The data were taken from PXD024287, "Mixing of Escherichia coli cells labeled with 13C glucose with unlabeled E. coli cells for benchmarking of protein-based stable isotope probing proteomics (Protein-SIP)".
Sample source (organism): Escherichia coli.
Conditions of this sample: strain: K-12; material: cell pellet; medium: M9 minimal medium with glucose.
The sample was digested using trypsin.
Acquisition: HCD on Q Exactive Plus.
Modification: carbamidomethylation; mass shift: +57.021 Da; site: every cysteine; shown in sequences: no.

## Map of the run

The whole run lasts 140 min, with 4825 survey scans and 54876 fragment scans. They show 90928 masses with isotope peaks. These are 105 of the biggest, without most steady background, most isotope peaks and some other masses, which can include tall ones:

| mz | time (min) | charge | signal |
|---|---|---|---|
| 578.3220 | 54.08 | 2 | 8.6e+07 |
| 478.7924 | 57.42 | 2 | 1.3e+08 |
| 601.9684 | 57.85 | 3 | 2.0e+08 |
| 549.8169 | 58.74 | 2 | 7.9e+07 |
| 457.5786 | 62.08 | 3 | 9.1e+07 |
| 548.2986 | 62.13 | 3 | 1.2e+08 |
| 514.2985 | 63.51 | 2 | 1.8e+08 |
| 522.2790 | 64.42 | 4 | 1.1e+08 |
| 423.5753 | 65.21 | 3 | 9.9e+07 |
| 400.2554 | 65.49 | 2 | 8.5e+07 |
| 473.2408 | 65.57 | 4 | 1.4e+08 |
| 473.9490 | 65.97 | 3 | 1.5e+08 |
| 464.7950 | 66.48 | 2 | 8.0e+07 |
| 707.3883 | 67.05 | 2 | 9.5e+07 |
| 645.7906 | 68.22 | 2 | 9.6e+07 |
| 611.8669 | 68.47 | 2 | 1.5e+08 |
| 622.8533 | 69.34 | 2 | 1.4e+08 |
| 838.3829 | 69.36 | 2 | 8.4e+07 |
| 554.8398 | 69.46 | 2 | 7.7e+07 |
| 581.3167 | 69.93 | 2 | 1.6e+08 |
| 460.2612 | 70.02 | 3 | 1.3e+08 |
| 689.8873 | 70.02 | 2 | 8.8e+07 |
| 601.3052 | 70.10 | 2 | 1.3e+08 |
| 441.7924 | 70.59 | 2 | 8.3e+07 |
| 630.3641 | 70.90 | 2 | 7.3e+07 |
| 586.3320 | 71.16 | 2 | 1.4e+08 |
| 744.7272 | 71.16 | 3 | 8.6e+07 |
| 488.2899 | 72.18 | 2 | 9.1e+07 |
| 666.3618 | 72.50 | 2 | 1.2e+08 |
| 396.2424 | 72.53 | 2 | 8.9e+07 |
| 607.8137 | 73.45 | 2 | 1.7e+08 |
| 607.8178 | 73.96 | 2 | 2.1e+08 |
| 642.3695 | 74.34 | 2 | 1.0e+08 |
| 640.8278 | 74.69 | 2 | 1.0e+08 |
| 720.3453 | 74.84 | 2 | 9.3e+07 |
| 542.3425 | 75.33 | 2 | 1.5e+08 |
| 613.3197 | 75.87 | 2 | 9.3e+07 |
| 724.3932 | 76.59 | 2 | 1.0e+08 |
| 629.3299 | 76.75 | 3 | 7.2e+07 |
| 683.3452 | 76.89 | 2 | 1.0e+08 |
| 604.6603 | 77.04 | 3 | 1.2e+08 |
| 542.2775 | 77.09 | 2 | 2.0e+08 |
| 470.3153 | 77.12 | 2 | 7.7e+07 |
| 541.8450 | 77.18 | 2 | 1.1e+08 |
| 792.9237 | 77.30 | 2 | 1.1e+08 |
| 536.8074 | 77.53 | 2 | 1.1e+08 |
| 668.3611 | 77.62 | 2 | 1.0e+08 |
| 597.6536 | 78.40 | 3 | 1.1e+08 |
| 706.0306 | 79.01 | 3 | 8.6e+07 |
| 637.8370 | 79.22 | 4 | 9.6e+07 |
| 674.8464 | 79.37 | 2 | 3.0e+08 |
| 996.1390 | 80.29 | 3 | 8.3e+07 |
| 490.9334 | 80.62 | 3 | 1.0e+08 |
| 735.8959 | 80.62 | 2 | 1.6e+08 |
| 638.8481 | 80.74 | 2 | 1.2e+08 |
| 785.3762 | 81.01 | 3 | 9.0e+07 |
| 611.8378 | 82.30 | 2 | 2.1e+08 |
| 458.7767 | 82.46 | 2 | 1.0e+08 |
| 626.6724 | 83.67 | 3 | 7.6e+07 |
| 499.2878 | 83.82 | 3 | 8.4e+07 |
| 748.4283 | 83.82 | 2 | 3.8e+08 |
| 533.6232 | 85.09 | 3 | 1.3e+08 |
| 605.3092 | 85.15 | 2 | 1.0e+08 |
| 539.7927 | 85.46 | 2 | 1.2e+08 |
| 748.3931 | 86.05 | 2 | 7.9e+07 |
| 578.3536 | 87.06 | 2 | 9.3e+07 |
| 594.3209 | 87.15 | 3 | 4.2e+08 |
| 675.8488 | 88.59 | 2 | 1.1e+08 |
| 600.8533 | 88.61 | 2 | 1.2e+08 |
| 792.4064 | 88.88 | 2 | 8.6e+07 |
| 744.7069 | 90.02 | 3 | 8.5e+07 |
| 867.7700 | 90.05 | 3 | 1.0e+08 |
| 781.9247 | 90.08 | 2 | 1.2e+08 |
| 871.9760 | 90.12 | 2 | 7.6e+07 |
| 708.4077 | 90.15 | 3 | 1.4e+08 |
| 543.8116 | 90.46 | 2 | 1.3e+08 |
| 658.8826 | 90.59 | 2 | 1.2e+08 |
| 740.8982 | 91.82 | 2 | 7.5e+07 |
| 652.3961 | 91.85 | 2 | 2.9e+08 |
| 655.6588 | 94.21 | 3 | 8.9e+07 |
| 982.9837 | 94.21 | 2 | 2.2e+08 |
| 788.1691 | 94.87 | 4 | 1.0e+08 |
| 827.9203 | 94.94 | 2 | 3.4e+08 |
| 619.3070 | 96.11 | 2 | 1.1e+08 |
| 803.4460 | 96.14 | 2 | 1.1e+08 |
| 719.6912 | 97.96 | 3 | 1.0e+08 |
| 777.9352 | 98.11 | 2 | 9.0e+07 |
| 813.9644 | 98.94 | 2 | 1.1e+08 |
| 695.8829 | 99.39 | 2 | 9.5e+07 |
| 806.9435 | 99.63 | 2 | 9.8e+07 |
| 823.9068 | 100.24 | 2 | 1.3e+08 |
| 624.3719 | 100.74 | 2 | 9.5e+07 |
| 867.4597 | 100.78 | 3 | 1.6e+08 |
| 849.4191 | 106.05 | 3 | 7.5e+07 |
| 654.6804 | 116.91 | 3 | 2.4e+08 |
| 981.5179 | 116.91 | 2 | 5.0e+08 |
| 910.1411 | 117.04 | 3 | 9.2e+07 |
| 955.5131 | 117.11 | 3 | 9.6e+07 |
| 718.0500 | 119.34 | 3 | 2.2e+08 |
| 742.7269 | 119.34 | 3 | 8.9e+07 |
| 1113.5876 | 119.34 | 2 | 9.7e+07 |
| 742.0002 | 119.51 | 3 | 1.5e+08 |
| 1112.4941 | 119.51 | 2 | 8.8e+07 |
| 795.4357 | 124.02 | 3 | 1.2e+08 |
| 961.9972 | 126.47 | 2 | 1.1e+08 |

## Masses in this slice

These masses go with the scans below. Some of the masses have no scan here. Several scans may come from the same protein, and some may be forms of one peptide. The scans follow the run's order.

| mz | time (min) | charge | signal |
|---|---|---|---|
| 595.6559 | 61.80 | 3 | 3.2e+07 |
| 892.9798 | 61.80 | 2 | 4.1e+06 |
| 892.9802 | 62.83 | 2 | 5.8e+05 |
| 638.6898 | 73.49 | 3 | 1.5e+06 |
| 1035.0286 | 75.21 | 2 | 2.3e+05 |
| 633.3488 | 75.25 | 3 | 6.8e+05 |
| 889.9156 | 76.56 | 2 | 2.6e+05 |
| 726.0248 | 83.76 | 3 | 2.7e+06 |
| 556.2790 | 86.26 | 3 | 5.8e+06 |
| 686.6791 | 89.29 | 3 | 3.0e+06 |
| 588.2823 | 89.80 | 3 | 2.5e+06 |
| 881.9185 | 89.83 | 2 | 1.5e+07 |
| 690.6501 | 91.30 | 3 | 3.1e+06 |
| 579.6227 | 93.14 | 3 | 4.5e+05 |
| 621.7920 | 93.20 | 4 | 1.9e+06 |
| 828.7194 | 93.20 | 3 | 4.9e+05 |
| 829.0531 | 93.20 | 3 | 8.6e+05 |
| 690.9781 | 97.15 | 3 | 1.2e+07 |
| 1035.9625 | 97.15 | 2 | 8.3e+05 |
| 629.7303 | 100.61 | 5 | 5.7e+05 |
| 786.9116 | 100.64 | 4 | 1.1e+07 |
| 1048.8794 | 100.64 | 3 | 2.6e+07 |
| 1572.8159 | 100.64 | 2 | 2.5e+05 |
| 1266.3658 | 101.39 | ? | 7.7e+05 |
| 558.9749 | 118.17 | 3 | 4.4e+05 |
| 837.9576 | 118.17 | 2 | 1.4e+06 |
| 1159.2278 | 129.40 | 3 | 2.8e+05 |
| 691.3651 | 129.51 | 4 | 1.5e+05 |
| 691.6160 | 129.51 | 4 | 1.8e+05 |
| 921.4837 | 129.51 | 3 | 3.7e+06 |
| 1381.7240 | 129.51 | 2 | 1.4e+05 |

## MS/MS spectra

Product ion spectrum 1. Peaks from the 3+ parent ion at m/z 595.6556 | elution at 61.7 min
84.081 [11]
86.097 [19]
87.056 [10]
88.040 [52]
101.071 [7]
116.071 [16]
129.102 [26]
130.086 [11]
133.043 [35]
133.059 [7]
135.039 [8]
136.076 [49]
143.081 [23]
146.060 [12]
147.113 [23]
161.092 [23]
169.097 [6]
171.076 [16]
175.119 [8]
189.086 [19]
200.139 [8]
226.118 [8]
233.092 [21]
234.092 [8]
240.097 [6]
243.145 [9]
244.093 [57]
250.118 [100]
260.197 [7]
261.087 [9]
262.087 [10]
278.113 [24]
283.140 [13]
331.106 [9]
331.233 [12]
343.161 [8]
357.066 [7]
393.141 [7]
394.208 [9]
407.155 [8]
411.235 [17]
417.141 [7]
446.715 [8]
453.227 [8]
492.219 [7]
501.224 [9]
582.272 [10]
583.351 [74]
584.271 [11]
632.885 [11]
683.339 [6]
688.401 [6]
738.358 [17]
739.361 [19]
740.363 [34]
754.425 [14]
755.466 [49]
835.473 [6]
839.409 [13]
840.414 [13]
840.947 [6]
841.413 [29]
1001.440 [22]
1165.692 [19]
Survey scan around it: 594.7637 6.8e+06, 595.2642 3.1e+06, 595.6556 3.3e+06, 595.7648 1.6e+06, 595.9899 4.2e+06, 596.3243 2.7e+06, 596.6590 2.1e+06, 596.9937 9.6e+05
Assignment: NYDQVPANKPIVDAIK
Certainty: secure
Could also be: nothing close
Protein: Leu/Ile/Val-binding protein (livJ, P0AD98)
Peak identities: 84.081: immonium K-NH3; 86.097: immonium L/I; 87.056: a1; 88.040: immonium D; 101.071: immonium Q; 129.102: y1-H2O; 130.086: y1-NH3; 136.076: immonium Y; 147.113: y1; 250.118: a2; 260.197: y2; 261.087: b2-NH3; 278.113: b2; 283.140: int(PAN); 331.233: y3; 343.161: int(DQV); 393.141: b3; 407.155: int(YDQ); 411.235: int(PANK); 583.351: y11^2; 632.885: y12^2; 688.401: y13-NH3^2; 754.425: y14^2; 755.466: y7; 1165.692: y11
Probably co-isolated: STCTGVEMFR/2 at m/z 594.26, with 175.119: y1; 189.086: b2; 453.227: y3; 582.272: y4; 738.358: y6; 839.409: y7

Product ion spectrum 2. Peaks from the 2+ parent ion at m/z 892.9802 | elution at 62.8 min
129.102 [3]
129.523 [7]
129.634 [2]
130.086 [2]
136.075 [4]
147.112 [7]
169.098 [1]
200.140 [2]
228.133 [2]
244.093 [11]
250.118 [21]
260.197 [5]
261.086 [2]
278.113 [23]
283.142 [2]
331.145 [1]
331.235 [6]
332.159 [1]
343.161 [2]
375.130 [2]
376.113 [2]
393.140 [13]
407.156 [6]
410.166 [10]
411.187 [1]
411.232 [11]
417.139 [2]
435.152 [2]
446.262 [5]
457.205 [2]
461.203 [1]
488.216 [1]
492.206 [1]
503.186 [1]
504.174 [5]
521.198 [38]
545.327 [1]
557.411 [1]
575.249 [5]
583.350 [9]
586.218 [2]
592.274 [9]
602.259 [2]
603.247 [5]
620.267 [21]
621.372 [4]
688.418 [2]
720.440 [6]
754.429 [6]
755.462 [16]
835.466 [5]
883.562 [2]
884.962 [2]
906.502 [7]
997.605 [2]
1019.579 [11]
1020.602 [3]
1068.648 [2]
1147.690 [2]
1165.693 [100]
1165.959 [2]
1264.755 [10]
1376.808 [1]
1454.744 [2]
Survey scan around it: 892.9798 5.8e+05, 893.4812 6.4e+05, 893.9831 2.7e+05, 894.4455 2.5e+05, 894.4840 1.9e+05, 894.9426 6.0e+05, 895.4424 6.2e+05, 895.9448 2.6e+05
Same neutral mass as scan 1, in a different charge state. Recurring here: scan 1's b3, y1, y2, y3, y7, y11, y11^2 and y14^2.
Assignment: NYDQVPANKPIVDAIK
Certainty: secure
Could also be: nothing close
Protein: Leu/Ile/Val-binding protein (livJ, P0AD98)
Peak identities: 129.102: y1-H2O; 130.086: y1-NH3; 136.075: immonium Y; 147.112: y1; 169.098: int(PA); 200.140: int(QV-CO); 228.133: int(QV); 244.093: int(DQ); 250.118: a2; 260.197: y2; 261.086: b2-NH3; 278.113: b2; 283.142: int(PAN); 331.235: y3; 343.161: int(DQV); 375.130: b3-H2O; 376.113: b3-NH3; 393.140: b3; 407.156: int(YDQ); 411.232: int(PANK); 446.262: y4; 503.186: b4-H2O; 504.174: b4-NH3; 521.198: b4; 545.327: y5; 583.350: y11^2; 592.274: a5; 602.259: b5-H2O; 603.247: b5-NH3; 620.267: b5; 621.372: int(PANKPI); 754.429: y14^2; 755.462: y7; 883.562: y8; 997.605: y9; 1068.648: y10; 1147.690: y11-H2O; 1165.693: y11; 1264.755: y12; 1454.744: b13

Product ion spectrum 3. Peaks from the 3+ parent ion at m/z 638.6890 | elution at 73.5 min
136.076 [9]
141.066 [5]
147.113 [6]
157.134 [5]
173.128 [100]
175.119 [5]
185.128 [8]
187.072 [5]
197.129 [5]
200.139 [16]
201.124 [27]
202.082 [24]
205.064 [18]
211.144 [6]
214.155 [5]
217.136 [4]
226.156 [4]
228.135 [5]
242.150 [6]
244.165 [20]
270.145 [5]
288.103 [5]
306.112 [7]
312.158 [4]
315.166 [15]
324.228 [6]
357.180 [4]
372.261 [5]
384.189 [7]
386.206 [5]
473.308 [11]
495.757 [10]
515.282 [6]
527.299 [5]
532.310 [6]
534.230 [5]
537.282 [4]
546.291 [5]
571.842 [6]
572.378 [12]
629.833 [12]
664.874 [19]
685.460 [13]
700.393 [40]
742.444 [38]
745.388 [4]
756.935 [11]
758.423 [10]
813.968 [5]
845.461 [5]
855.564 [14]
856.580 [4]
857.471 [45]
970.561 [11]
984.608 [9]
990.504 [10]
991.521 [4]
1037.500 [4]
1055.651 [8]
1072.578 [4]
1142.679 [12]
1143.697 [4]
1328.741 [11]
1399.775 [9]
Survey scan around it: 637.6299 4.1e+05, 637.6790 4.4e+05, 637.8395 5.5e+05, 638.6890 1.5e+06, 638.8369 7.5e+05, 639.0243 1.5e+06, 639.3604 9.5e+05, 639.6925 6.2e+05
Assignment: SLSNIAGESAEGLLVTKPK
Certainty: secure
Could also be: nothing close
Protein: Leu/Ile/Val-binding protein (livJ, P0AD98)
Peak identities: 147.113: y1; 157.134: int(IA-CO); 173.128: a2; 185.128: int(IA); 187.072: int(GE); 200.139: int(NI-CO); 201.124: b2; 202.082: int(SN); 226.156: y2-H2O; 228.135: int(NI); 242.150: int(IAG); 244.165: y2; 270.145: b3-H2O; 315.166: int(LSN); 372.261: y3; 384.189: b4-H2O; 386.206: int(SNIA); 473.308: y4; 515.282: b5; 571.842: y11^2; 572.378: y5; 664.874: y13^2; 685.460: y6; 700.393: y14^2; 756.935: y15^2; 855.564: y8; 857.471: y17^2; 984.608: y9; 1055.651: y10; 1142.679: y11; 1328.741: y13; 1399.775: y14

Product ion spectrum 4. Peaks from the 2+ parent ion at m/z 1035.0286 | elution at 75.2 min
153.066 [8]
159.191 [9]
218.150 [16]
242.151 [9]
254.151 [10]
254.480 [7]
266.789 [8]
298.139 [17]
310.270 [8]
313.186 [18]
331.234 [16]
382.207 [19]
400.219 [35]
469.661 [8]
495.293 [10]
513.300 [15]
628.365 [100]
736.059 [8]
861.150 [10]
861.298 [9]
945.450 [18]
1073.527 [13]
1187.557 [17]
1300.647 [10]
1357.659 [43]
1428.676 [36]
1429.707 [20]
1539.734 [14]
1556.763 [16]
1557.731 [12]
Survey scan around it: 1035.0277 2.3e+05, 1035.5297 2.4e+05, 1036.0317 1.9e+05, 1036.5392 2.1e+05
Assignment: ALQSLQAGLNQSDDPAEIAK
Certainty: secure
Could also be: nothing close
Protein: Leu/Ile/Val-binding protein (livJ, P0AD98)
Peak identities: 218.150: y2; 242.151: int(LQ); 298.139: int(PAE); 313.186: b3; 331.234: y3; 382.207: b4-H2O; 400.219: b4; 495.293: b5-H2O; 513.300: b5; 628.365: y6; 945.450: y9; 1073.527: y10; 1187.557: y11; 1300.647: y12; 1357.659: y13; 1428.676: y14; 1539.734: y15-NH3; 1556.763: y15

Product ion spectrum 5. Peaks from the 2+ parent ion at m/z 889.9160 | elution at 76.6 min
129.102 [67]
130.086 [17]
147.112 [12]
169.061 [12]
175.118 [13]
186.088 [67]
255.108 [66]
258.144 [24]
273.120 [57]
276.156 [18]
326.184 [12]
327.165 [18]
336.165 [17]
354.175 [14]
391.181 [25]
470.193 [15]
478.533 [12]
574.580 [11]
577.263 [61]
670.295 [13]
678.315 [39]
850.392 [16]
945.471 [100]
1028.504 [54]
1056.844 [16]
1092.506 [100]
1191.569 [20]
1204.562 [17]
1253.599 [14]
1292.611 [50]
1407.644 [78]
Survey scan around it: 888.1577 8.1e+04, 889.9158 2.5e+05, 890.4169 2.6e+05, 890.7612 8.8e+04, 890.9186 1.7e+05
Assignment: ANSVDTVM(ox)GPLTWDEK
Certainty: secure
Could also be: nothing close
Protein: Leu/Ile/Val-binding protein (livJ, P0AD98)
Peak identities: 129.102: y1-H2O; 130.086: y1-NH3; 147.112: y1; 169.061: b2-NH3; 186.088: b2; 255.108: b3-H2O; 258.144: y2-H2O; 273.120: b3; 276.156: y2; 354.175: b4-H2O; 391.181: y3; 470.193: b5-NH3; 577.263: y4; 670.295: b7-NH3; 678.315: y5; 945.471: y8; 1028.504: y9-CH4SO; 1092.506: y9; 1191.569: y10; 1292.611: y11; 1407.644: y12

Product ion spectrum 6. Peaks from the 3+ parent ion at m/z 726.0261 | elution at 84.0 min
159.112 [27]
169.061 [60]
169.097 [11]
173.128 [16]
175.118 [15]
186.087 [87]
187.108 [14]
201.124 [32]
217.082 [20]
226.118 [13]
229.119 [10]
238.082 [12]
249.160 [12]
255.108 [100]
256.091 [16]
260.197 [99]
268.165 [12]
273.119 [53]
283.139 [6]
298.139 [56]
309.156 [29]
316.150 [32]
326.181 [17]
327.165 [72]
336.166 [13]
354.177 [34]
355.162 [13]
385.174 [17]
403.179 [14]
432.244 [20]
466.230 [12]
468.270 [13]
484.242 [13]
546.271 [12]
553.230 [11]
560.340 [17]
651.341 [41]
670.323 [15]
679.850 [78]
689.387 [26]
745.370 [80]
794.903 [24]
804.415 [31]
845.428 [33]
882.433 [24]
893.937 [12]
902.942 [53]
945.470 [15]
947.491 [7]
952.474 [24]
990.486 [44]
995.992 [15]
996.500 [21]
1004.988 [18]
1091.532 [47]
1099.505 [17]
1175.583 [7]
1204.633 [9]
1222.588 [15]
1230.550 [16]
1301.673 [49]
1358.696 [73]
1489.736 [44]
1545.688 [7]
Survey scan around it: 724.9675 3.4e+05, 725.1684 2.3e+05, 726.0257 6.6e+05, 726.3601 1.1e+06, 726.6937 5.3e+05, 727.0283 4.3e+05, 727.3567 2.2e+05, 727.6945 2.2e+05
Compared with scan 5, the neutral mass is about 397.24 Da heavier. Shared peaks include that scan's b2 and b3. Shifted by that mass: scan 5's y9 to 1489.736 (y13 here).
Assignment: ANSVDTVMGPLTWDEKGDLK
Certainty: secure
Could also be: nothing close
Protein: Leu/Ile/Val-binding protein (livJ, P0AD98)
Peak identities: 159.112: int(SV-CO); 169.061: b2-NH3; 169.097: int(SV-H2O); 173.128: int(TV-CO); 186.087: b2; 187.108: int(SV); 201.124: int(TV); 217.082: int(DT); 229.119: int(DL); 255.108: b3-H2O; 256.091: b3-NH3; 260.197: y2; 268.165: int(GPL); 273.119: b3; 298.139: int(VDT-H2O); 316.150: int(VDT); 354.177: b4-H2O; 355.162: b4-NH3; 403.179: int(SVDT); 432.244: y4; 546.271: y9^2; 560.340: y5; 651.341: y11^2; 679.850: y12^2; 689.387: y6; 745.370: y13^2; 794.903: y14^2; 804.415: y7; 845.428: y15^2; 893.937: y16-H2O^2; 902.942: y16^2; 952.474: y17^2; 990.486: y8; 995.992: y18^2; 996.500: y18^2 13C; 1091.532: y9; 1301.673: y11; 1358.696: y12; 1489.736: y13

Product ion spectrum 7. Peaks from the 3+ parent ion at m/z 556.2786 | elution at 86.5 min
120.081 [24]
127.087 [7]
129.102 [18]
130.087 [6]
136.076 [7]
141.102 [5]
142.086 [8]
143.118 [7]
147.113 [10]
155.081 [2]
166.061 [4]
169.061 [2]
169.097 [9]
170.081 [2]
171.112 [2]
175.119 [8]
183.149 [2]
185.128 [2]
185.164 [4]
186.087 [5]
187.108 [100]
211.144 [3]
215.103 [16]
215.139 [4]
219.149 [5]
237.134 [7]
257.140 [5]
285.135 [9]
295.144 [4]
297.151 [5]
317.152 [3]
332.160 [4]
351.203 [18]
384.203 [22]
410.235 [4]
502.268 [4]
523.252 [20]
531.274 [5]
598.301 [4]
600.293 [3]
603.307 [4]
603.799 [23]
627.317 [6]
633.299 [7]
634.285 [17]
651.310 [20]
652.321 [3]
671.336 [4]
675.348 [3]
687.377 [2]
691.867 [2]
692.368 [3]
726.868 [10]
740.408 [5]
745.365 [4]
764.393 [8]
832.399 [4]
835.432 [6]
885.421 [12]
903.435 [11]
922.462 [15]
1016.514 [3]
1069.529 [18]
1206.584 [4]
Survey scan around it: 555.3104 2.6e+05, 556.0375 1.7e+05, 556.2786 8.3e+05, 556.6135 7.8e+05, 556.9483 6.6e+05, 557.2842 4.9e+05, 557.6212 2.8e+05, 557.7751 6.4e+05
Assignment: not identified

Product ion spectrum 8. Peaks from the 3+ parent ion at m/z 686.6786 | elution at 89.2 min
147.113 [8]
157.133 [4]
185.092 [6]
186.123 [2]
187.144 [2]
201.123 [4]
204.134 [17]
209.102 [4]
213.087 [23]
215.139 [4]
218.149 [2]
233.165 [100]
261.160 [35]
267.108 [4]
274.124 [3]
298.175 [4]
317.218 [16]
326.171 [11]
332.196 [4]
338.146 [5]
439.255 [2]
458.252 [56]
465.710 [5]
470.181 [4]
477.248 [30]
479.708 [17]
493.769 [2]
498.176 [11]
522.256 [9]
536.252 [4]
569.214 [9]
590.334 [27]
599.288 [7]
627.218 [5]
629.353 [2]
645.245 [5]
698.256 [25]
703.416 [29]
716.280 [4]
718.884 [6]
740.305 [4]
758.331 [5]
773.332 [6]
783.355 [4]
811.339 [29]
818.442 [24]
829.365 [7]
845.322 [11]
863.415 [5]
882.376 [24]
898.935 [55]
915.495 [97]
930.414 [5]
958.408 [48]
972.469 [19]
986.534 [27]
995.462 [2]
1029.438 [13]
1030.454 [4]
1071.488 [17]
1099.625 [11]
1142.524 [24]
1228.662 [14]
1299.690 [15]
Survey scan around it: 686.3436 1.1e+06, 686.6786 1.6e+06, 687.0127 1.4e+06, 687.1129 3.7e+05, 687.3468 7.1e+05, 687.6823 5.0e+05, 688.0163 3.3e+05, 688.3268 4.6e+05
Assignment: LFACEHAEIAPDILCLGK as its M+1 isotope
Certainty: secure
Could also be: nothing close
Protein: Adenosylmethionine-8-amino-7-oxononanoate aminotransferase (bioA, P12995)
Peak identities: 147.113: y1; 185.092: int(PD-CO); 186.123: y2-H2O; 204.134: y2; 209.102: int(HA); 213.087: int(PD); 233.165: a2; 261.160: b2; 267.108: int(EH); 274.124: int(LC); 317.218: y3; 326.171: int(PDI); 332.196: b3; 338.146: int(EHA); 439.255: int(PDIL); 458.252: y8^2; 477.248: y4; 479.708: b8^2; 493.769: y9^2; 498.176: int(ACEH); 536.252: b9^2; 590.334: y5; 599.288: int(PDILC); 703.416: y6; 718.884: y13^2; 758.331: b6; 818.442: y7; 829.365: b7; 863.415: y15^2; 898.935: y16^2; 915.495: y8; 930.414: a8; 958.408: b8; 972.469: y17^2; 986.534: y9; 1071.488: b9; 1099.625: y10; 1142.524: b10; 1228.662: y11; 1299.690: y12

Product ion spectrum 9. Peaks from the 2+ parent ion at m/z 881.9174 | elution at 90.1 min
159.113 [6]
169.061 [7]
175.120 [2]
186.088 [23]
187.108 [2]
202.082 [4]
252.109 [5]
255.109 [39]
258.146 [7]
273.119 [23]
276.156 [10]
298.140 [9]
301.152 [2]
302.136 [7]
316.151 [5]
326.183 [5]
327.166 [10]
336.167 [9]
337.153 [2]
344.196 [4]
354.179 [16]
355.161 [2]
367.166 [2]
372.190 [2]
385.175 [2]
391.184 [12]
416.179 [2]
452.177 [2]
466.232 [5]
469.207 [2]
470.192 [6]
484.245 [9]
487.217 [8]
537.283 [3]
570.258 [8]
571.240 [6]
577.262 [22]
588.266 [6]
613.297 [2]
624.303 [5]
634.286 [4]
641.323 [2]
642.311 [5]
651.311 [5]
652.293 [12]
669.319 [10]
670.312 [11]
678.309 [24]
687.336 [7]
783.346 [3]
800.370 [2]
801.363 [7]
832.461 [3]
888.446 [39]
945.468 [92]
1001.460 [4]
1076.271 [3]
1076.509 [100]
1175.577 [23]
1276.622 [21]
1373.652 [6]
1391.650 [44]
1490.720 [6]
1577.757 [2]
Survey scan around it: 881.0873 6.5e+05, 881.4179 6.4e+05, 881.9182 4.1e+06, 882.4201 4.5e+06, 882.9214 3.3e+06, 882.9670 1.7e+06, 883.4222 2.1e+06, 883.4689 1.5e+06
Relative to scan 5, the neutral mass is about 16.00 Da lighter. Shared peaks include that scan's b2, b3, y2, y3, y4, y5 and y8. Moved by the same mass: scan 5's y9 to 1076.509, y10 to 1175.577, y11 to 1276.622, y12 to 1391.650.
Assignment: ANSVDTVMGPLTWDEK
Certainty: secure
Could also be: nothing close
Protein: Leu/Ile/Val-binding protein (livJ, P0AD98)
Peak identities: 159.113: int(SV-CO); 169.061: b2-NH3; 186.088: b2; 187.108: int(SV); 202.082: int(NS); 255.109: b3-H2O; 258.146: y2-H2O; 273.119: b3; 276.156: y2; 298.140: int(VDT-H2O); 301.152: int(NSV); 302.136: int(SVD); 316.151: int(VDT); 344.196: a4; 354.179: b4-H2O; 355.161: b4-NH3; 372.190: b4; 391.184: y3; 416.179: int(NSVD); 469.207: b5-H2O; 470.192: b5-NH3; 487.217: b5; 571.240: b6-NH3; 577.262: y4; 588.266: b6; 613.297: int(PLTWD); 669.319: b7-H2O; 678.309: y5; 687.336: b7; 888.446: y7; 945.468: y8; 1076.509: y9; 1175.577: y10; 1276.622: y11; 1373.652: y12-H2O; 1391.650: y12; 1490.720: y13; 1577.757: y14

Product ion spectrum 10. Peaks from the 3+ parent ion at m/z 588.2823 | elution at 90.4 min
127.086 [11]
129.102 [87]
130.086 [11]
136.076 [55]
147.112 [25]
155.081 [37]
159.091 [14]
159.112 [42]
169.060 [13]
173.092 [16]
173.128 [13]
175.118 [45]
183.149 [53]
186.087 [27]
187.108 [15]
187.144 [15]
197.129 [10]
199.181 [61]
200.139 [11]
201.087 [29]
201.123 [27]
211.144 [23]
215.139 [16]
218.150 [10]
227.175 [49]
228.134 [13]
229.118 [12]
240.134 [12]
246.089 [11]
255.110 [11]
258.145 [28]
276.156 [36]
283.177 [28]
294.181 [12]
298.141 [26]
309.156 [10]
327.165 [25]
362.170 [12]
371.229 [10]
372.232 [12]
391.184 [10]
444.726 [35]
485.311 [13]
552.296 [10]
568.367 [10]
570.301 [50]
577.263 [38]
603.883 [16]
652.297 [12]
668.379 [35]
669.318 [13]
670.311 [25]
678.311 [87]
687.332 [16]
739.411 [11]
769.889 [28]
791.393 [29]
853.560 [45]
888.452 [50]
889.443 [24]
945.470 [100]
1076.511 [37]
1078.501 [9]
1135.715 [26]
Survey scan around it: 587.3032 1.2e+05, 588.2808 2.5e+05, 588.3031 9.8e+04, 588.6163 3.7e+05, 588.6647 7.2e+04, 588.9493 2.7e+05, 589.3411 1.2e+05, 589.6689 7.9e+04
Same neutral mass as scan 9, at another charge and at about the same time. Recurring here: that scan's b7, y2, y3, y4, y5, y7, y8 and y9.
Assignment: ANSVDTVMGPLTWDEK
Certainty: secure
Could also be: nothing close
Protein: Leu/Ile/Val-binding protein (livJ, P0AD98)
Peak identities: 129.102: y1-H2O; 130.086: y1-NH3; 147.112: y1; 159.091: immonium W; 169.060: b2-NH3; 186.087: b2; 255.110: b3-H2O; 258.145: y2-H2O; 276.156: y2; 391.184: y3; 444.726: y7^2; 577.263: y4; 669.318: b7-H2O; 670.311: b7-NH3; 678.311: y5; 687.332: b7; 791.393: y6; 888.452: y7; 945.470: y8; 1076.511: y9

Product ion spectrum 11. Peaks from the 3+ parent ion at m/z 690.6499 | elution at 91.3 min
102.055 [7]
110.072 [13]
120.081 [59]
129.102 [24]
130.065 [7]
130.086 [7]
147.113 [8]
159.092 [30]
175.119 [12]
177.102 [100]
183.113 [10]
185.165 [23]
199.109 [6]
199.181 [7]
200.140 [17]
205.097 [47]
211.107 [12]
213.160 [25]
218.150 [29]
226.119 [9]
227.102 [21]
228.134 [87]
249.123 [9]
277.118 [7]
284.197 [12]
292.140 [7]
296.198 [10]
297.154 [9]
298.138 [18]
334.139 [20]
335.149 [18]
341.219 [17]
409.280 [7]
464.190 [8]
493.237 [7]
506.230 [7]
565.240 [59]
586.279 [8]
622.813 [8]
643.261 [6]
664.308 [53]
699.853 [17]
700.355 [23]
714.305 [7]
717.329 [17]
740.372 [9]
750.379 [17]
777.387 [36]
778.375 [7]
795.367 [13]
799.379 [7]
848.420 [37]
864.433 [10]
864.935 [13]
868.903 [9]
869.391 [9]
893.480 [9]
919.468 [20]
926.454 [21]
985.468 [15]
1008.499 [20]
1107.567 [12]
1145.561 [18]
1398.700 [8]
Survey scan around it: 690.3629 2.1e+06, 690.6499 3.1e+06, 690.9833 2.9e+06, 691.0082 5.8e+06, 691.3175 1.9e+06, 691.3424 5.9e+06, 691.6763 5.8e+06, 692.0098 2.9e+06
Assignment: GFEFGVFDWHANGTATDAK
Certainty: secure
Could also be: nothing close
Protein: Leu/Ile/Val-binding protein (livJ, P0AD98)
Peak identities: 102.055: immonium E; 110.072: immonium H; 120.081: immonium F; 129.102: y1-H2O; 130.086: y1-NH3; 147.113: y1; 159.092: immonium W; 177.102: a2; 200.140: y2-H2O; 205.097: b2; 218.150: y2; 334.139: b3; 493.237: y10^2; 586.279: y11^2; 717.329: y13^2; 777.387: y8; 795.367: y15^2; 848.420: y9; 868.903: y16^2; 869.391: b16^2; 985.468: y10
Probably co-isolated: LVAPQACWPEAALVTECR/3 at m/z 691.01, with 175.119: y1; 213.160: b2; 284.197: b3; 335.149: y2; 464.190: y3; 565.240: y4; 664.308: y5; 740.372: b7; 919.468: y8; 926.454: b8; 1145.561: y10

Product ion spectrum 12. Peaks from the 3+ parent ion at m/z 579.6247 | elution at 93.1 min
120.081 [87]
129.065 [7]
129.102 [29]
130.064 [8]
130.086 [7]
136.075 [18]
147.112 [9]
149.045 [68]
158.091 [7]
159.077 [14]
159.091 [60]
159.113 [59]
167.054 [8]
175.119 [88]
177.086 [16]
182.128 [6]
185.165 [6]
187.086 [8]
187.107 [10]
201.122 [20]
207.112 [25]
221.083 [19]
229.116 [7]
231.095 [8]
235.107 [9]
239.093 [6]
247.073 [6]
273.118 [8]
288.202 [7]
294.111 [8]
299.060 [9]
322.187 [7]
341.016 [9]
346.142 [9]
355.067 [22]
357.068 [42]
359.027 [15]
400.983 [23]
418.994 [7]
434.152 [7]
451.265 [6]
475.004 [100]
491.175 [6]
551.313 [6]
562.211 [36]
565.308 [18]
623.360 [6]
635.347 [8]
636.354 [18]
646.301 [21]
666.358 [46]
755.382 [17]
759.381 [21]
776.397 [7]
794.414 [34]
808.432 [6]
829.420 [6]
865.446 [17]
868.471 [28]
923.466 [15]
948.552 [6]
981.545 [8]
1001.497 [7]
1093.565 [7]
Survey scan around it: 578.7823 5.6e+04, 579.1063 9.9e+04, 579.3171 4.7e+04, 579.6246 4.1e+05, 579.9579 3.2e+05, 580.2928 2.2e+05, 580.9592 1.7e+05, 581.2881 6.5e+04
Assignment: GGWTELDLAQTNYLR
Certainty: secure
Could also be: nothing close
Protein: Ribosomal large subunit pseudouridine synthase B (rluB, Q8X4Q8)
Peak identities: 136.075: immonium Y; 158.091: y1-NH3; 159.091: immonium W; 175.119: y1; 288.202: y2; 451.265: y3; 565.308: y4; 666.358: y5; 776.397: y6-H2O; 794.414: y6; 865.446: y7; 1093.565: y9

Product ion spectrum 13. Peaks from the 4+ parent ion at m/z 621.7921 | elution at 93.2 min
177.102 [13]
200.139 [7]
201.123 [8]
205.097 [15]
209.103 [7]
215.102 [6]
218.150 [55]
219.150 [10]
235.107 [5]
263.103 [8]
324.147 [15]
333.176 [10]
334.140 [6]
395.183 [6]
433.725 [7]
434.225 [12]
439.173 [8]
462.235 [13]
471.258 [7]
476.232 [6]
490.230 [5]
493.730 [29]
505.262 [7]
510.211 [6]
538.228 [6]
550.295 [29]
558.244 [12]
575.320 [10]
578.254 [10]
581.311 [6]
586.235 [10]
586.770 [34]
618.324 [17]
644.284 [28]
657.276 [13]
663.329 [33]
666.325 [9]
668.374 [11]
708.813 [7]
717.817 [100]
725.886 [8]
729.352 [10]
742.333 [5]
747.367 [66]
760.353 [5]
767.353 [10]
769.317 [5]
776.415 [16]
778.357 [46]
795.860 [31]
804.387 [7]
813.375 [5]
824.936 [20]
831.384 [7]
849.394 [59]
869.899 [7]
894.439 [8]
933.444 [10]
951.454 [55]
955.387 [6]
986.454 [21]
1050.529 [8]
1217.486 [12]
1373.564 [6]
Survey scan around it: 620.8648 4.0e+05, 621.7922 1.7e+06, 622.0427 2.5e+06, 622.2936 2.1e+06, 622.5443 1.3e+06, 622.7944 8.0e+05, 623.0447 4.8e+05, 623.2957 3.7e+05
Assignment: GDLKGFEFGVFDWHAN(deam)GTATDAK
Certainty: secure
Could also be: nothing close
Protein: Leu/Ile/Val-binding protein (livJ, P0AD98)
Peak identities: 177.102: int(GF-CO); 200.139: y2-H2O; 201.123: y2-NH3; 205.097: int(GF); 209.103: y4-NH3^2; 218.150: y2; 235.107: int(FD-CO); 263.103: int(FD); 324.147: int(WH); 333.176: y3; 334.140: int(GFE); 395.183: int(WHA); 434.225: y4; 439.173: int(DWH); 462.235: int(KGFE); 471.258: b5; 476.232: b9^2; 493.730: y10^2; 505.262: y5; 510.211: int(DWHA); 578.254: y11-NH3^2; 586.770: y11^2; 618.324: b6; 644.284: y12^2; 663.329: y7; 708.813: y13-H2O^2; 717.817: y13^2; 729.352: b7-H2O; 747.367: b7; 760.353: y8-H2O; 767.353: y14^2; 778.357: y8; 795.860: y15^2; 831.384: y9-H2O; 849.394: y9; 894.439: b8; 933.444: b9-H2O; 951.454: b9; 986.454: y10; 1050.529: b10

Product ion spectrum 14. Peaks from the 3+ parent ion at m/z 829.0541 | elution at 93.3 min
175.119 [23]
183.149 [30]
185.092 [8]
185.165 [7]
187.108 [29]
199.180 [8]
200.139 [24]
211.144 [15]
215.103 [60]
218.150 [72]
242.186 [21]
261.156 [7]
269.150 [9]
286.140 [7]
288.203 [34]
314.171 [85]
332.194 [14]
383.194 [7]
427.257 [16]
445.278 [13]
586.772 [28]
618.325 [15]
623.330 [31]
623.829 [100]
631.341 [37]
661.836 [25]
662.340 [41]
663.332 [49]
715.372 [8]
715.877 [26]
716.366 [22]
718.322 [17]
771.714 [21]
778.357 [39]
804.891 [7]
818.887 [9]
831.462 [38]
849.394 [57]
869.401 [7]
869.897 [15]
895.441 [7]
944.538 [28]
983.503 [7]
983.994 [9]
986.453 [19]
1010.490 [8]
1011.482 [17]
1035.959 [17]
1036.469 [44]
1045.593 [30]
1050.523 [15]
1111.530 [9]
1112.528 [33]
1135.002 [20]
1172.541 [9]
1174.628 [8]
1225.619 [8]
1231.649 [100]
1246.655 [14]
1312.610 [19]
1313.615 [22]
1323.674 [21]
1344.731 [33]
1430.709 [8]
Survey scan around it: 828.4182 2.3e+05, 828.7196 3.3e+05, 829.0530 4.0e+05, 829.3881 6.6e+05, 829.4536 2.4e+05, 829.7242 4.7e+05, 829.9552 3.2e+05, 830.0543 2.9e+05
Assignment: GDLKGFEFGVFDWHAN(deam)GTATDAK as its M+1 isotope
Certainty: favoured
Could also be: nothing close
Protein: Leu/Ile/Val-binding protein (livJ, P0AD98), if the peptide is right
Peak identities: 200.139: y2-H2O; 218.150: y2; 286.140: b3; 586.772: y11^2; 618.325: b6; 663.332: y7; 778.357: y8; 849.394: y9; 869.401: y16^2; 869.897: y16^2 13C; 986.453: y10; 1035.959: y19^2; 1036.469: y19^2 13C; 1050.523: b10; 1172.541: y11; 1312.610: b12; 1313.615: b12 13C

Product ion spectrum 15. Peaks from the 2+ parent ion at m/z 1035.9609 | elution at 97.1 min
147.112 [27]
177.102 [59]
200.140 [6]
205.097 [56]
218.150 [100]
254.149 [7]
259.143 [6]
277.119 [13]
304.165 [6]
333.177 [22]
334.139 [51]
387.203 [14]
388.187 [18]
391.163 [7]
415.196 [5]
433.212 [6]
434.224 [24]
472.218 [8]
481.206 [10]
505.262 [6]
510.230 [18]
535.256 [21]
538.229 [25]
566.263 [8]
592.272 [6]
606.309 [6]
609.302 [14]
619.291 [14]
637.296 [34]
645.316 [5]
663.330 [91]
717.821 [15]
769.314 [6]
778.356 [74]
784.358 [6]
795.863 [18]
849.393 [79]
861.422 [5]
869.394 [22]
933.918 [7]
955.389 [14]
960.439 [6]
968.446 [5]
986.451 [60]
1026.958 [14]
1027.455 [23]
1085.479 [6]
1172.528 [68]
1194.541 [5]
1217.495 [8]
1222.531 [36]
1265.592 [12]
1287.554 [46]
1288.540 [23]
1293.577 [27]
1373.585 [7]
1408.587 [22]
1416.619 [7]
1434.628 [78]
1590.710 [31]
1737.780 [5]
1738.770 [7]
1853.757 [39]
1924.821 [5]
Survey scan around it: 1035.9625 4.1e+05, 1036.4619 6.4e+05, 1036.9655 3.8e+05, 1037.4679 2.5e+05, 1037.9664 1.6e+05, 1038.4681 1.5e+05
Relative to scan 11, the neutral mass is about 0.98 Da heavier. The peaks in common include that scan's b2, b3, y1 and y2. Shifted by that mass, divided by the ion's charge: scan 11's y8 to 778.356, y9 to 849.393, y10 to 986.451, y13^2 to 717.821, y15^2 to 795.863.
Assignment: GFEFGVFDWHAN(deam)GTATDAK
Certainty: secure
Could also be: nothing close
Protein: Leu/Ile/Val-binding protein (livJ, P0AD98)
Peak identities: 147.112: y1; 177.102: a2; 200.140: y2-H2O; 205.097: b2; 218.150: y2; 277.119: int(FE); 304.165: int(FGV); 333.177: y3; 334.139: b3; 434.224: y4; 481.206: b4; 505.262: y5; 538.229: b5; 606.309: y6; 609.302: a6; 619.291: b6-H2O; 637.296: b6; 645.316: y7-H2O; 663.330: y7; 717.821: y13^2; 778.356: y8; 784.358: b7; 795.863: y15^2; 849.393: y9; 869.394: y16^2; 933.918: y17^2; 968.446: y10-H2O; 986.451: y10; 1026.958: precursor-H2O^2; 1027.455: precursor-NH3^2; 1085.479: b9; 1172.528: y11; 1194.541: a10; 1222.531: b10; 1287.554: y12; 1293.577: b11; 1408.587: b12; 1416.619: y13-H2O; 1434.628: y13; 1590.710: y15; 1737.780: y16; 1738.770: y16 13C; 1853.757: b17; 1924.821: b18

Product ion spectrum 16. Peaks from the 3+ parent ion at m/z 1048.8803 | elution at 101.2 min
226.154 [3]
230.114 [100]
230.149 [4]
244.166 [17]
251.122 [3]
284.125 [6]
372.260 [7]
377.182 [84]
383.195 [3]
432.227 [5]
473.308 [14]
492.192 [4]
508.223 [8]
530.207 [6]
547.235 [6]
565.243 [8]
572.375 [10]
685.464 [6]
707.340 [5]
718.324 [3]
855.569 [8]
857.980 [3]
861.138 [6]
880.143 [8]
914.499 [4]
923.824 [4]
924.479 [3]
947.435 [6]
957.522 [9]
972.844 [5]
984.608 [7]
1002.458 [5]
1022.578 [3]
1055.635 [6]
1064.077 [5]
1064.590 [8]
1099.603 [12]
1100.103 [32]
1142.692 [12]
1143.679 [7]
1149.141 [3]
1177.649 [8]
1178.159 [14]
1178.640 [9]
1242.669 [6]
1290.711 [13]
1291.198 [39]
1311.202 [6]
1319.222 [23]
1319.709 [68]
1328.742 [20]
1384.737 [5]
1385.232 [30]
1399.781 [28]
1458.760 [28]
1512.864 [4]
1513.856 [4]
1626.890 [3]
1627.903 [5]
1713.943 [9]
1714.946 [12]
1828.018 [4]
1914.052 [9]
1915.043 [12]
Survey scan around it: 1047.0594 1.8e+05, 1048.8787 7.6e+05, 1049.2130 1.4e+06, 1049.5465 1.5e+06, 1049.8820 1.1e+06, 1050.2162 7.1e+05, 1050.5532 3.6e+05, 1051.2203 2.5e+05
Compared with scan 3, the neutral mass is about 1230.57 Da heavier. Shared peaks include scan 3's y5, y6, y8, y9, y10, y11, y13 and y14.
Assignment: TQFMGPEGVANVSLSNIAGESAEGLLVTKPK
Certainty: secure
Could also be: nothing close
Protein: Leu/Ile/Val-binding protein (livJ, P0AD98)
Peak identities: 226.154: y2-H2O; 230.114: b2; 230.149: int(TK); 244.166: y2; 284.125: int(GPE); 372.260: y3; 377.182: b3; 383.195: int(PEGV); 473.308: y4; 508.223: b4; 547.235: b5-H2O; 565.243: b5; 572.375: y5; 685.464: y6; 855.569: y8; 947.435: b9; 957.522: y19^2; 984.608: y9; 1055.635: y10; 1064.077: y21^2; 1099.603: y22^2; 1142.692: y11; 1149.141: y23^2; 1177.649: y24^2; 1178.159: y24^2 13C; 1290.711: y26^2; 1319.222: y27^2; 1328.742: y13; 1384.737: y28^2; 1399.781: y14; 1512.864: y15; 1513.856: y15 13C; 1626.890: y16; 1627.903: y16 13C; 1713.943: y17; 1714.946: y17 13C; 1914.052: y19; 1915.043: y19 13C

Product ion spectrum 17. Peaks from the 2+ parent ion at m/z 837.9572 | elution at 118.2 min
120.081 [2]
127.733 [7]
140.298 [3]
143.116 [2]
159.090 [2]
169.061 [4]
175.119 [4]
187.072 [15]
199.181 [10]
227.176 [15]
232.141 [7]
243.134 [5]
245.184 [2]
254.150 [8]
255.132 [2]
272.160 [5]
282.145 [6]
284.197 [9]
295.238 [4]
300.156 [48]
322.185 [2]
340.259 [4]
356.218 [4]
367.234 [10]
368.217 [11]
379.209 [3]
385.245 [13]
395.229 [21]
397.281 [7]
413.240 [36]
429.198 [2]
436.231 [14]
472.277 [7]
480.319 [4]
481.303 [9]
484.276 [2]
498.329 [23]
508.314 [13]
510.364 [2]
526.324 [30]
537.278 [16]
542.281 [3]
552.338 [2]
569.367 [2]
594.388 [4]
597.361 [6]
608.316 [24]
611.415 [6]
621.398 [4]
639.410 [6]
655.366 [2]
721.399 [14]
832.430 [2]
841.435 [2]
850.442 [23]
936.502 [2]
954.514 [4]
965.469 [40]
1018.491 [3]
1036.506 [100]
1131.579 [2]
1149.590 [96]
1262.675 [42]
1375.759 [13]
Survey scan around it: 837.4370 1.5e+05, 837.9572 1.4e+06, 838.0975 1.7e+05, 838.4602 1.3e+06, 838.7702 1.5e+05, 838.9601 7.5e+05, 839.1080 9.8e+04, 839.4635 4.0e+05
Assignment: EGILLIADEIATGFGR
Certainty: secure
Could also be: nothing close
Protein: Adenosylmethionine-8-amino-7-oxononanoate aminotransferase (bioA, P12995)
Peak identities: 120.081: immonium F; 169.061: b2-H2O; 175.119: y1; 187.072: b2; 199.181: int(IL-CO); 227.176: int(IL); 232.141: y2; 243.134: int(EI); 272.160: a3; 282.145: b3-H2O; 284.197: int(GIL); 300.156: b3; 340.259: int(ILL); 379.209: y3; 385.245: a4; 395.229: b4-H2O; 397.281: int(GILL); 413.240: b4; 429.198: int(IADE); 436.231: y4; 498.329: a5; 508.314: b5-H2O; 526.324: b5; 537.278: y5; 608.316: y6; 611.415: a6; 621.398: b6-H2O; 639.410: b6; 721.399: y7; 832.430: y8-H2O; 850.442: y8; 936.502: b9-H2O; 954.514: b9; 965.469: y9; 1018.491: y10-H2O; 1036.506: y10; 1131.579: y11-H2O; 1149.590: y11; 1262.675: y12; 1375.759: y13

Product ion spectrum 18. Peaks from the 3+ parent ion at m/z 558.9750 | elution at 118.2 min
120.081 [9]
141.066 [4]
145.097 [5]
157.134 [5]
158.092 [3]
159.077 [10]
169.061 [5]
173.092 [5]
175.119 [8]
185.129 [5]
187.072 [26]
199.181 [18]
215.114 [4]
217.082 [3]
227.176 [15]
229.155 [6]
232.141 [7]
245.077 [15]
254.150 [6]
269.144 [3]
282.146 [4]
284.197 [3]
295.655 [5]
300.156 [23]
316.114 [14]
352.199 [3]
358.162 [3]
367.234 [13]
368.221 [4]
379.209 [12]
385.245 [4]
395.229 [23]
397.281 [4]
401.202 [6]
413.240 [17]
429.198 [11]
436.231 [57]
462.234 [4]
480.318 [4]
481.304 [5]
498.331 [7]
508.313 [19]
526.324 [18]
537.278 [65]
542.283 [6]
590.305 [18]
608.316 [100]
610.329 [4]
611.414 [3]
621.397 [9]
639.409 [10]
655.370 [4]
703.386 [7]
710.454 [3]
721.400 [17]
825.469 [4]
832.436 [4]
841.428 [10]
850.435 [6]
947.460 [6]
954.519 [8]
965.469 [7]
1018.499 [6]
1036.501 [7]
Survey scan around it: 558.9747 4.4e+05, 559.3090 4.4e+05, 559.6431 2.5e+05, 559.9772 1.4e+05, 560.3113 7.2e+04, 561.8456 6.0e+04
The same neutral mass as scan 17, at another charge and at about the same time. Shared peaks include scan 17's y3, y4, y5, y6, y7, y8, y9 and y10.
Assignment: EGILLIADEIATGFGR
Certainty: secure
Could also be: nothing close
Protein: Adenosylmethionine-8-amino-7-oxononanoate aminotransferase (bioA, P12995)
Peak identities: 120.081: immonium F; 145.097: int(AT-CO); 157.134: int(IA-CO); 158.092: y1-NH3; 159.077: a2; 169.061: b2-H2O; 173.092: int(AT); 175.119: y1; 185.129: int(IA); 187.072: b2; 199.181: int(IL-CO); 215.114: y2-NH3; 217.082: int(DE-CO); 227.176: int(IL); 232.141: y2; 245.077: int(DE); 269.144: y5^2; 282.146: b3-H2O; 284.197: int(GIL); 295.655: y6-H2O^2; 300.156: b3; 316.114: int(ADE); 352.199: y7-H2O^2; 358.162: int(DEI); 379.209: y3; 385.245: a4; 395.229: b4-H2O; 397.281: int(GILL); 413.240: b4; 429.198: int(IADE); 436.231: y4; 498.331: a5; 508.313: b5-H2O; 526.324: b5; 537.278: y5; 590.305: y6-H2O; 608.316: y6; 611.414: a6; 621.397: b6-H2O; 639.409: b6; 703.386: y7-H2O; 721.400: y7; 825.469: b8; 832.436: y8-H2O; 850.435: y8; 947.460: y9-H2O; 954.519: b9; 965.469: y9; 1018.499: y10-H2O; 1036.501: y10

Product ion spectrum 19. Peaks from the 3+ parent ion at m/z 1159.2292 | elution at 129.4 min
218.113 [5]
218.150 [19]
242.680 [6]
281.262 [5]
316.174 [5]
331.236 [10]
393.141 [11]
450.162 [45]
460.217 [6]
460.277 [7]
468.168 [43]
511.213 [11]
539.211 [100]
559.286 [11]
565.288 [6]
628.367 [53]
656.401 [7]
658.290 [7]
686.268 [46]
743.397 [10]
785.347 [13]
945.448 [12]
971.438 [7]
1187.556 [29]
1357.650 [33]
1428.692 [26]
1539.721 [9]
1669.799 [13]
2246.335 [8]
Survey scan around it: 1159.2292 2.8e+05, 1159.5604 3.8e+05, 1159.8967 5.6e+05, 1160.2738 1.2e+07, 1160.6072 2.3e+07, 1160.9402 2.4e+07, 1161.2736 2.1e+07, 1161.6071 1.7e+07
Compared with scan 4, this peptide measures about 1406.62 Da heavier. Shared peaks include that scan's y2, y3, y6, y9, y11, y13 and y14.
Assignment: (pyro)-QDPSGAFVWTTYAALQSLQAGLNQSDDPAEIAK
Certainty: probable
Could also be: nothing close
Protein: Leu/Ile/Val-binding protein (livJ, P0AD98)
Peak identities: 218.150: y2; 331.236: y3; 393.141: b4-H2O; 450.162: b5-H2O; 460.217: int(PSGAF); 460.277: y4; 468.168: b5; 511.213: a6; 539.211: b6; 559.286: int(PSGAFV); 628.367: y6; 686.268: b7; 743.397: y7; 785.347: b8; 945.448: y9; 971.438: b9; 1187.556: y11; 1357.650: y13; 1428.692: y14; 1539.721: y15-NH3

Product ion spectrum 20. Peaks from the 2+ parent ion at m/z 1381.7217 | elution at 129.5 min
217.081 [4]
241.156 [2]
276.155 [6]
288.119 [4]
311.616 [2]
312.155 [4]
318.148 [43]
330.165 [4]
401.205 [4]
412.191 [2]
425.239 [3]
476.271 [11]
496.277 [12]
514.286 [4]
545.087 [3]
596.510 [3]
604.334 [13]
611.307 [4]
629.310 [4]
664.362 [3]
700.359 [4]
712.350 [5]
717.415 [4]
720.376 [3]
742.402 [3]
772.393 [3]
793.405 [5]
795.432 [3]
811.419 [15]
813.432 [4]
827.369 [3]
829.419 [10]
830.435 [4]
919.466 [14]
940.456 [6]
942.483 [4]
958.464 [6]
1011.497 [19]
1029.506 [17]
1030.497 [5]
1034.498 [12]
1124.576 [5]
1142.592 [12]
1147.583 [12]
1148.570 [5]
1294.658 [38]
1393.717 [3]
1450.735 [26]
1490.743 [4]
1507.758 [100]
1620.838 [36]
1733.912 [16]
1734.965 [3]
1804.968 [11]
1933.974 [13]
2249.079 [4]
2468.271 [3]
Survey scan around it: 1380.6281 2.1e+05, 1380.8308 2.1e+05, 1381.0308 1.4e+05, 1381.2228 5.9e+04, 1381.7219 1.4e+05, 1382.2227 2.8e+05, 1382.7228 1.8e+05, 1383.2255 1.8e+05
Assignment: ESILADTVEALIGGVFLDSDIQTVEK
Certainty: secure
Could also be: nothing close
Protein: Ribonuclease 3 (rnc, P0A7Y2)
Peak identities: 217.081: b2; 276.155: y2; 288.119: int(ADT); 312.155: b3-H2O; 330.165: b3; 401.205: int(LADT); 425.239: b4-H2O; 476.271: y4; 496.277: b5-H2O; 514.286: b5; 604.334: y5; 611.307: b6-H2O; 629.310: b6; 712.350: b7-H2O; 717.415: y6; 811.419: b8-H2O; 829.419: b8; 919.466: y8; 940.456: b9-H2O; 958.464: b9; 1011.497: b10-H2O; 1029.506: b10; 1034.498: y9; 1124.576: b11-H2O; 1142.592: b11; 1147.583: y10; 1294.658: y11; 1393.717: y12; 1450.735: y13; 1490.743: y14-NH3; 1507.758: y14; 1620.838: y15; 1733.912: y16; 1804.968: y17; 1933.974: y18

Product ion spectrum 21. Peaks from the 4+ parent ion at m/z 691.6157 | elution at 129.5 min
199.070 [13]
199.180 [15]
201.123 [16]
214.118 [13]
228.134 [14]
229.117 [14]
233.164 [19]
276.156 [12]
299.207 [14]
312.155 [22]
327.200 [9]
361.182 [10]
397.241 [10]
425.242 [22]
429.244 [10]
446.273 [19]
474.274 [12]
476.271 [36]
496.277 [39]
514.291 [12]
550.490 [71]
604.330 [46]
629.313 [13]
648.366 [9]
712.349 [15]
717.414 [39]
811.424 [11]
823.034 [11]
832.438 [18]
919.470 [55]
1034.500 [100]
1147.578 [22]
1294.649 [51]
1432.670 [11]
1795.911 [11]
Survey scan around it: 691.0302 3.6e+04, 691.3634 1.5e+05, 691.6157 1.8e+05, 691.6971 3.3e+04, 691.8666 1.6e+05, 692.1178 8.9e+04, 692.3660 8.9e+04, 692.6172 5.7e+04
Assignment: ESILADTVEALIGGVFLDSDIQTVEK as its M+1 isotope
Certainty: probable
Could also be: nothing close
Protein: Ribonuclease 3 (rnc, P0A7Y2)
Peak identities: 199.070: b2-H2O; 201.123: int(SI); 214.118: int(GGV); 228.134: int(IGG); 229.117: int(VE); 276.156: y2; 312.155: b3-H2O; 327.200: int(IGGV); 425.242: b4-H2O; 476.271: y4; 496.277: b5-H2O; 514.291: b5; 604.330: y5; 629.313: b6; 712.349: b7-H2O; 717.414: y6; 811.424: b8-H2O; 832.438: y7; 919.470: y8; 1034.500: y9; 1147.578: y10; 1294.649: y11

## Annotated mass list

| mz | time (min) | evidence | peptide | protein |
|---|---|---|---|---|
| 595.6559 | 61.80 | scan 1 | NYDQVPANKPIVDAIK | livJ |
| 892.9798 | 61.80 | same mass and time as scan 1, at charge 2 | NYDQVPANKPIVDAIK | livJ |
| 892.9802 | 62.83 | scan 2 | NYDQVPANKPIVDAIK | livJ |
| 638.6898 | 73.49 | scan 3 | SLSNIAGESAEGLLVTKPK | livJ |
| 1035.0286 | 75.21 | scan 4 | ALQSLQAGLNQSDDPAEIAK | livJ |
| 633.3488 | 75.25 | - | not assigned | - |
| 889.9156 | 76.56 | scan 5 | ANSVDTVM(ox)GPLTWDEK | livJ |
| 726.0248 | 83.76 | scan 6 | ANSVDTVMGPLTWDEKGDLK | livJ |
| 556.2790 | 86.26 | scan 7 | not assigned | - |
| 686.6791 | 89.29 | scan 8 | LFACEHAEIAPDILCLGK as its M+1 isotope | bioA |
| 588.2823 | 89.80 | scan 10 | ANSVDTVMGPLTWDEK | livJ |
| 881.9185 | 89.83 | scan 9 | ANSVDTVMGPLTWDEK | livJ |
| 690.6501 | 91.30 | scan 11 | GFEFGVFDWHANGTATDAK | livJ |
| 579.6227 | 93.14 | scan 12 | GGWTELDLAQTNYLR | rluB |
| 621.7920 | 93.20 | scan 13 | GDLKGFEFGVFDWHAN(deam)GTATDAK | livJ |
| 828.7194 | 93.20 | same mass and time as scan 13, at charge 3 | GDLKGFEFGVFDWHAN(deam)GTATDAK | livJ |
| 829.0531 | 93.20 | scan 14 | GDLKGFEFGVFDWHAN(deam)GTATDAK as its M+1 isotope (uncertain) | livJ, if the peptide is right |
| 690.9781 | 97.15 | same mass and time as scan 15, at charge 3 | GFEFGVFDWHAN(deam)GTATDAK | livJ |
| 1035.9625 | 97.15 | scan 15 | GFEFGVFDWHAN(deam)GTATDAK | livJ |
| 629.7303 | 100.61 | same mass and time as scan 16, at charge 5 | TQFMGPEGVANVSLSNIAGESAEGLLVTKPK | livJ |
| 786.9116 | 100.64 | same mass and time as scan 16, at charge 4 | TQFMGPEGVANVSLSNIAGESAEGLLVTKPK | livJ |
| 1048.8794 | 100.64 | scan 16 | TQFMGPEGVANVSLSNIAGESAEGLLVTKPK | livJ |
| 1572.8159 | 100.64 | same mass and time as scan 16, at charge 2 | TQFMGPEGVANVSLSNIAGESAEGLLVTKPK | livJ |
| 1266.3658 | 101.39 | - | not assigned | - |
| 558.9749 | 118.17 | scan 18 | EGILLIADEIATGFGR | bioA |
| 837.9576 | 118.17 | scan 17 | EGILLIADEIATGFGR | bioA |
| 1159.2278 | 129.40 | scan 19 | (pyro)-QDPSGAFVWTTYAALQSLQAGLNQSDDPAEIAK | livJ |
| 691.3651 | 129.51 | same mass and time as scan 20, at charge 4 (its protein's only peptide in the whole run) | ESILADTVEALIGGVFLDSDIQTVEK | rnc (rests on one peptide) |
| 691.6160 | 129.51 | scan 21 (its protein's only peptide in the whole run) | ESILADTVEALIGGVFLDSDIQTVEK as its M+1 isotope | rnc (rests on one peptide) |
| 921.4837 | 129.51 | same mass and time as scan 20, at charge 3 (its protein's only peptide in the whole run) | ESILADTVEALIGGVFLDSDIQTVEK | rnc (rests on one peptide) |
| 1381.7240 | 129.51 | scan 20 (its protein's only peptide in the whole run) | ESILADTVEALIGGVFLDSDIQTVEK | rnc (rests on one peptide) |

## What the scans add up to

- Scans 1, 2, 3, 4, 5, 6, 9, 10, 11, 13, 15, 16 and 19: 9 peptides of Leu/Ile/Val-binding protein (livJ, P0AD98). These scans cover residues 243-289, 293-325 and 329-367 of its 367 residues. Scan 14 may belong here too.
- Scans 8, 17 and 18: 2 peptides of Adenosylmethionine-8-amino-7-oxononanoate aminotransferase (bioA, P12995). These scans cover residues 238-253 and 257-274 of its 429 residues.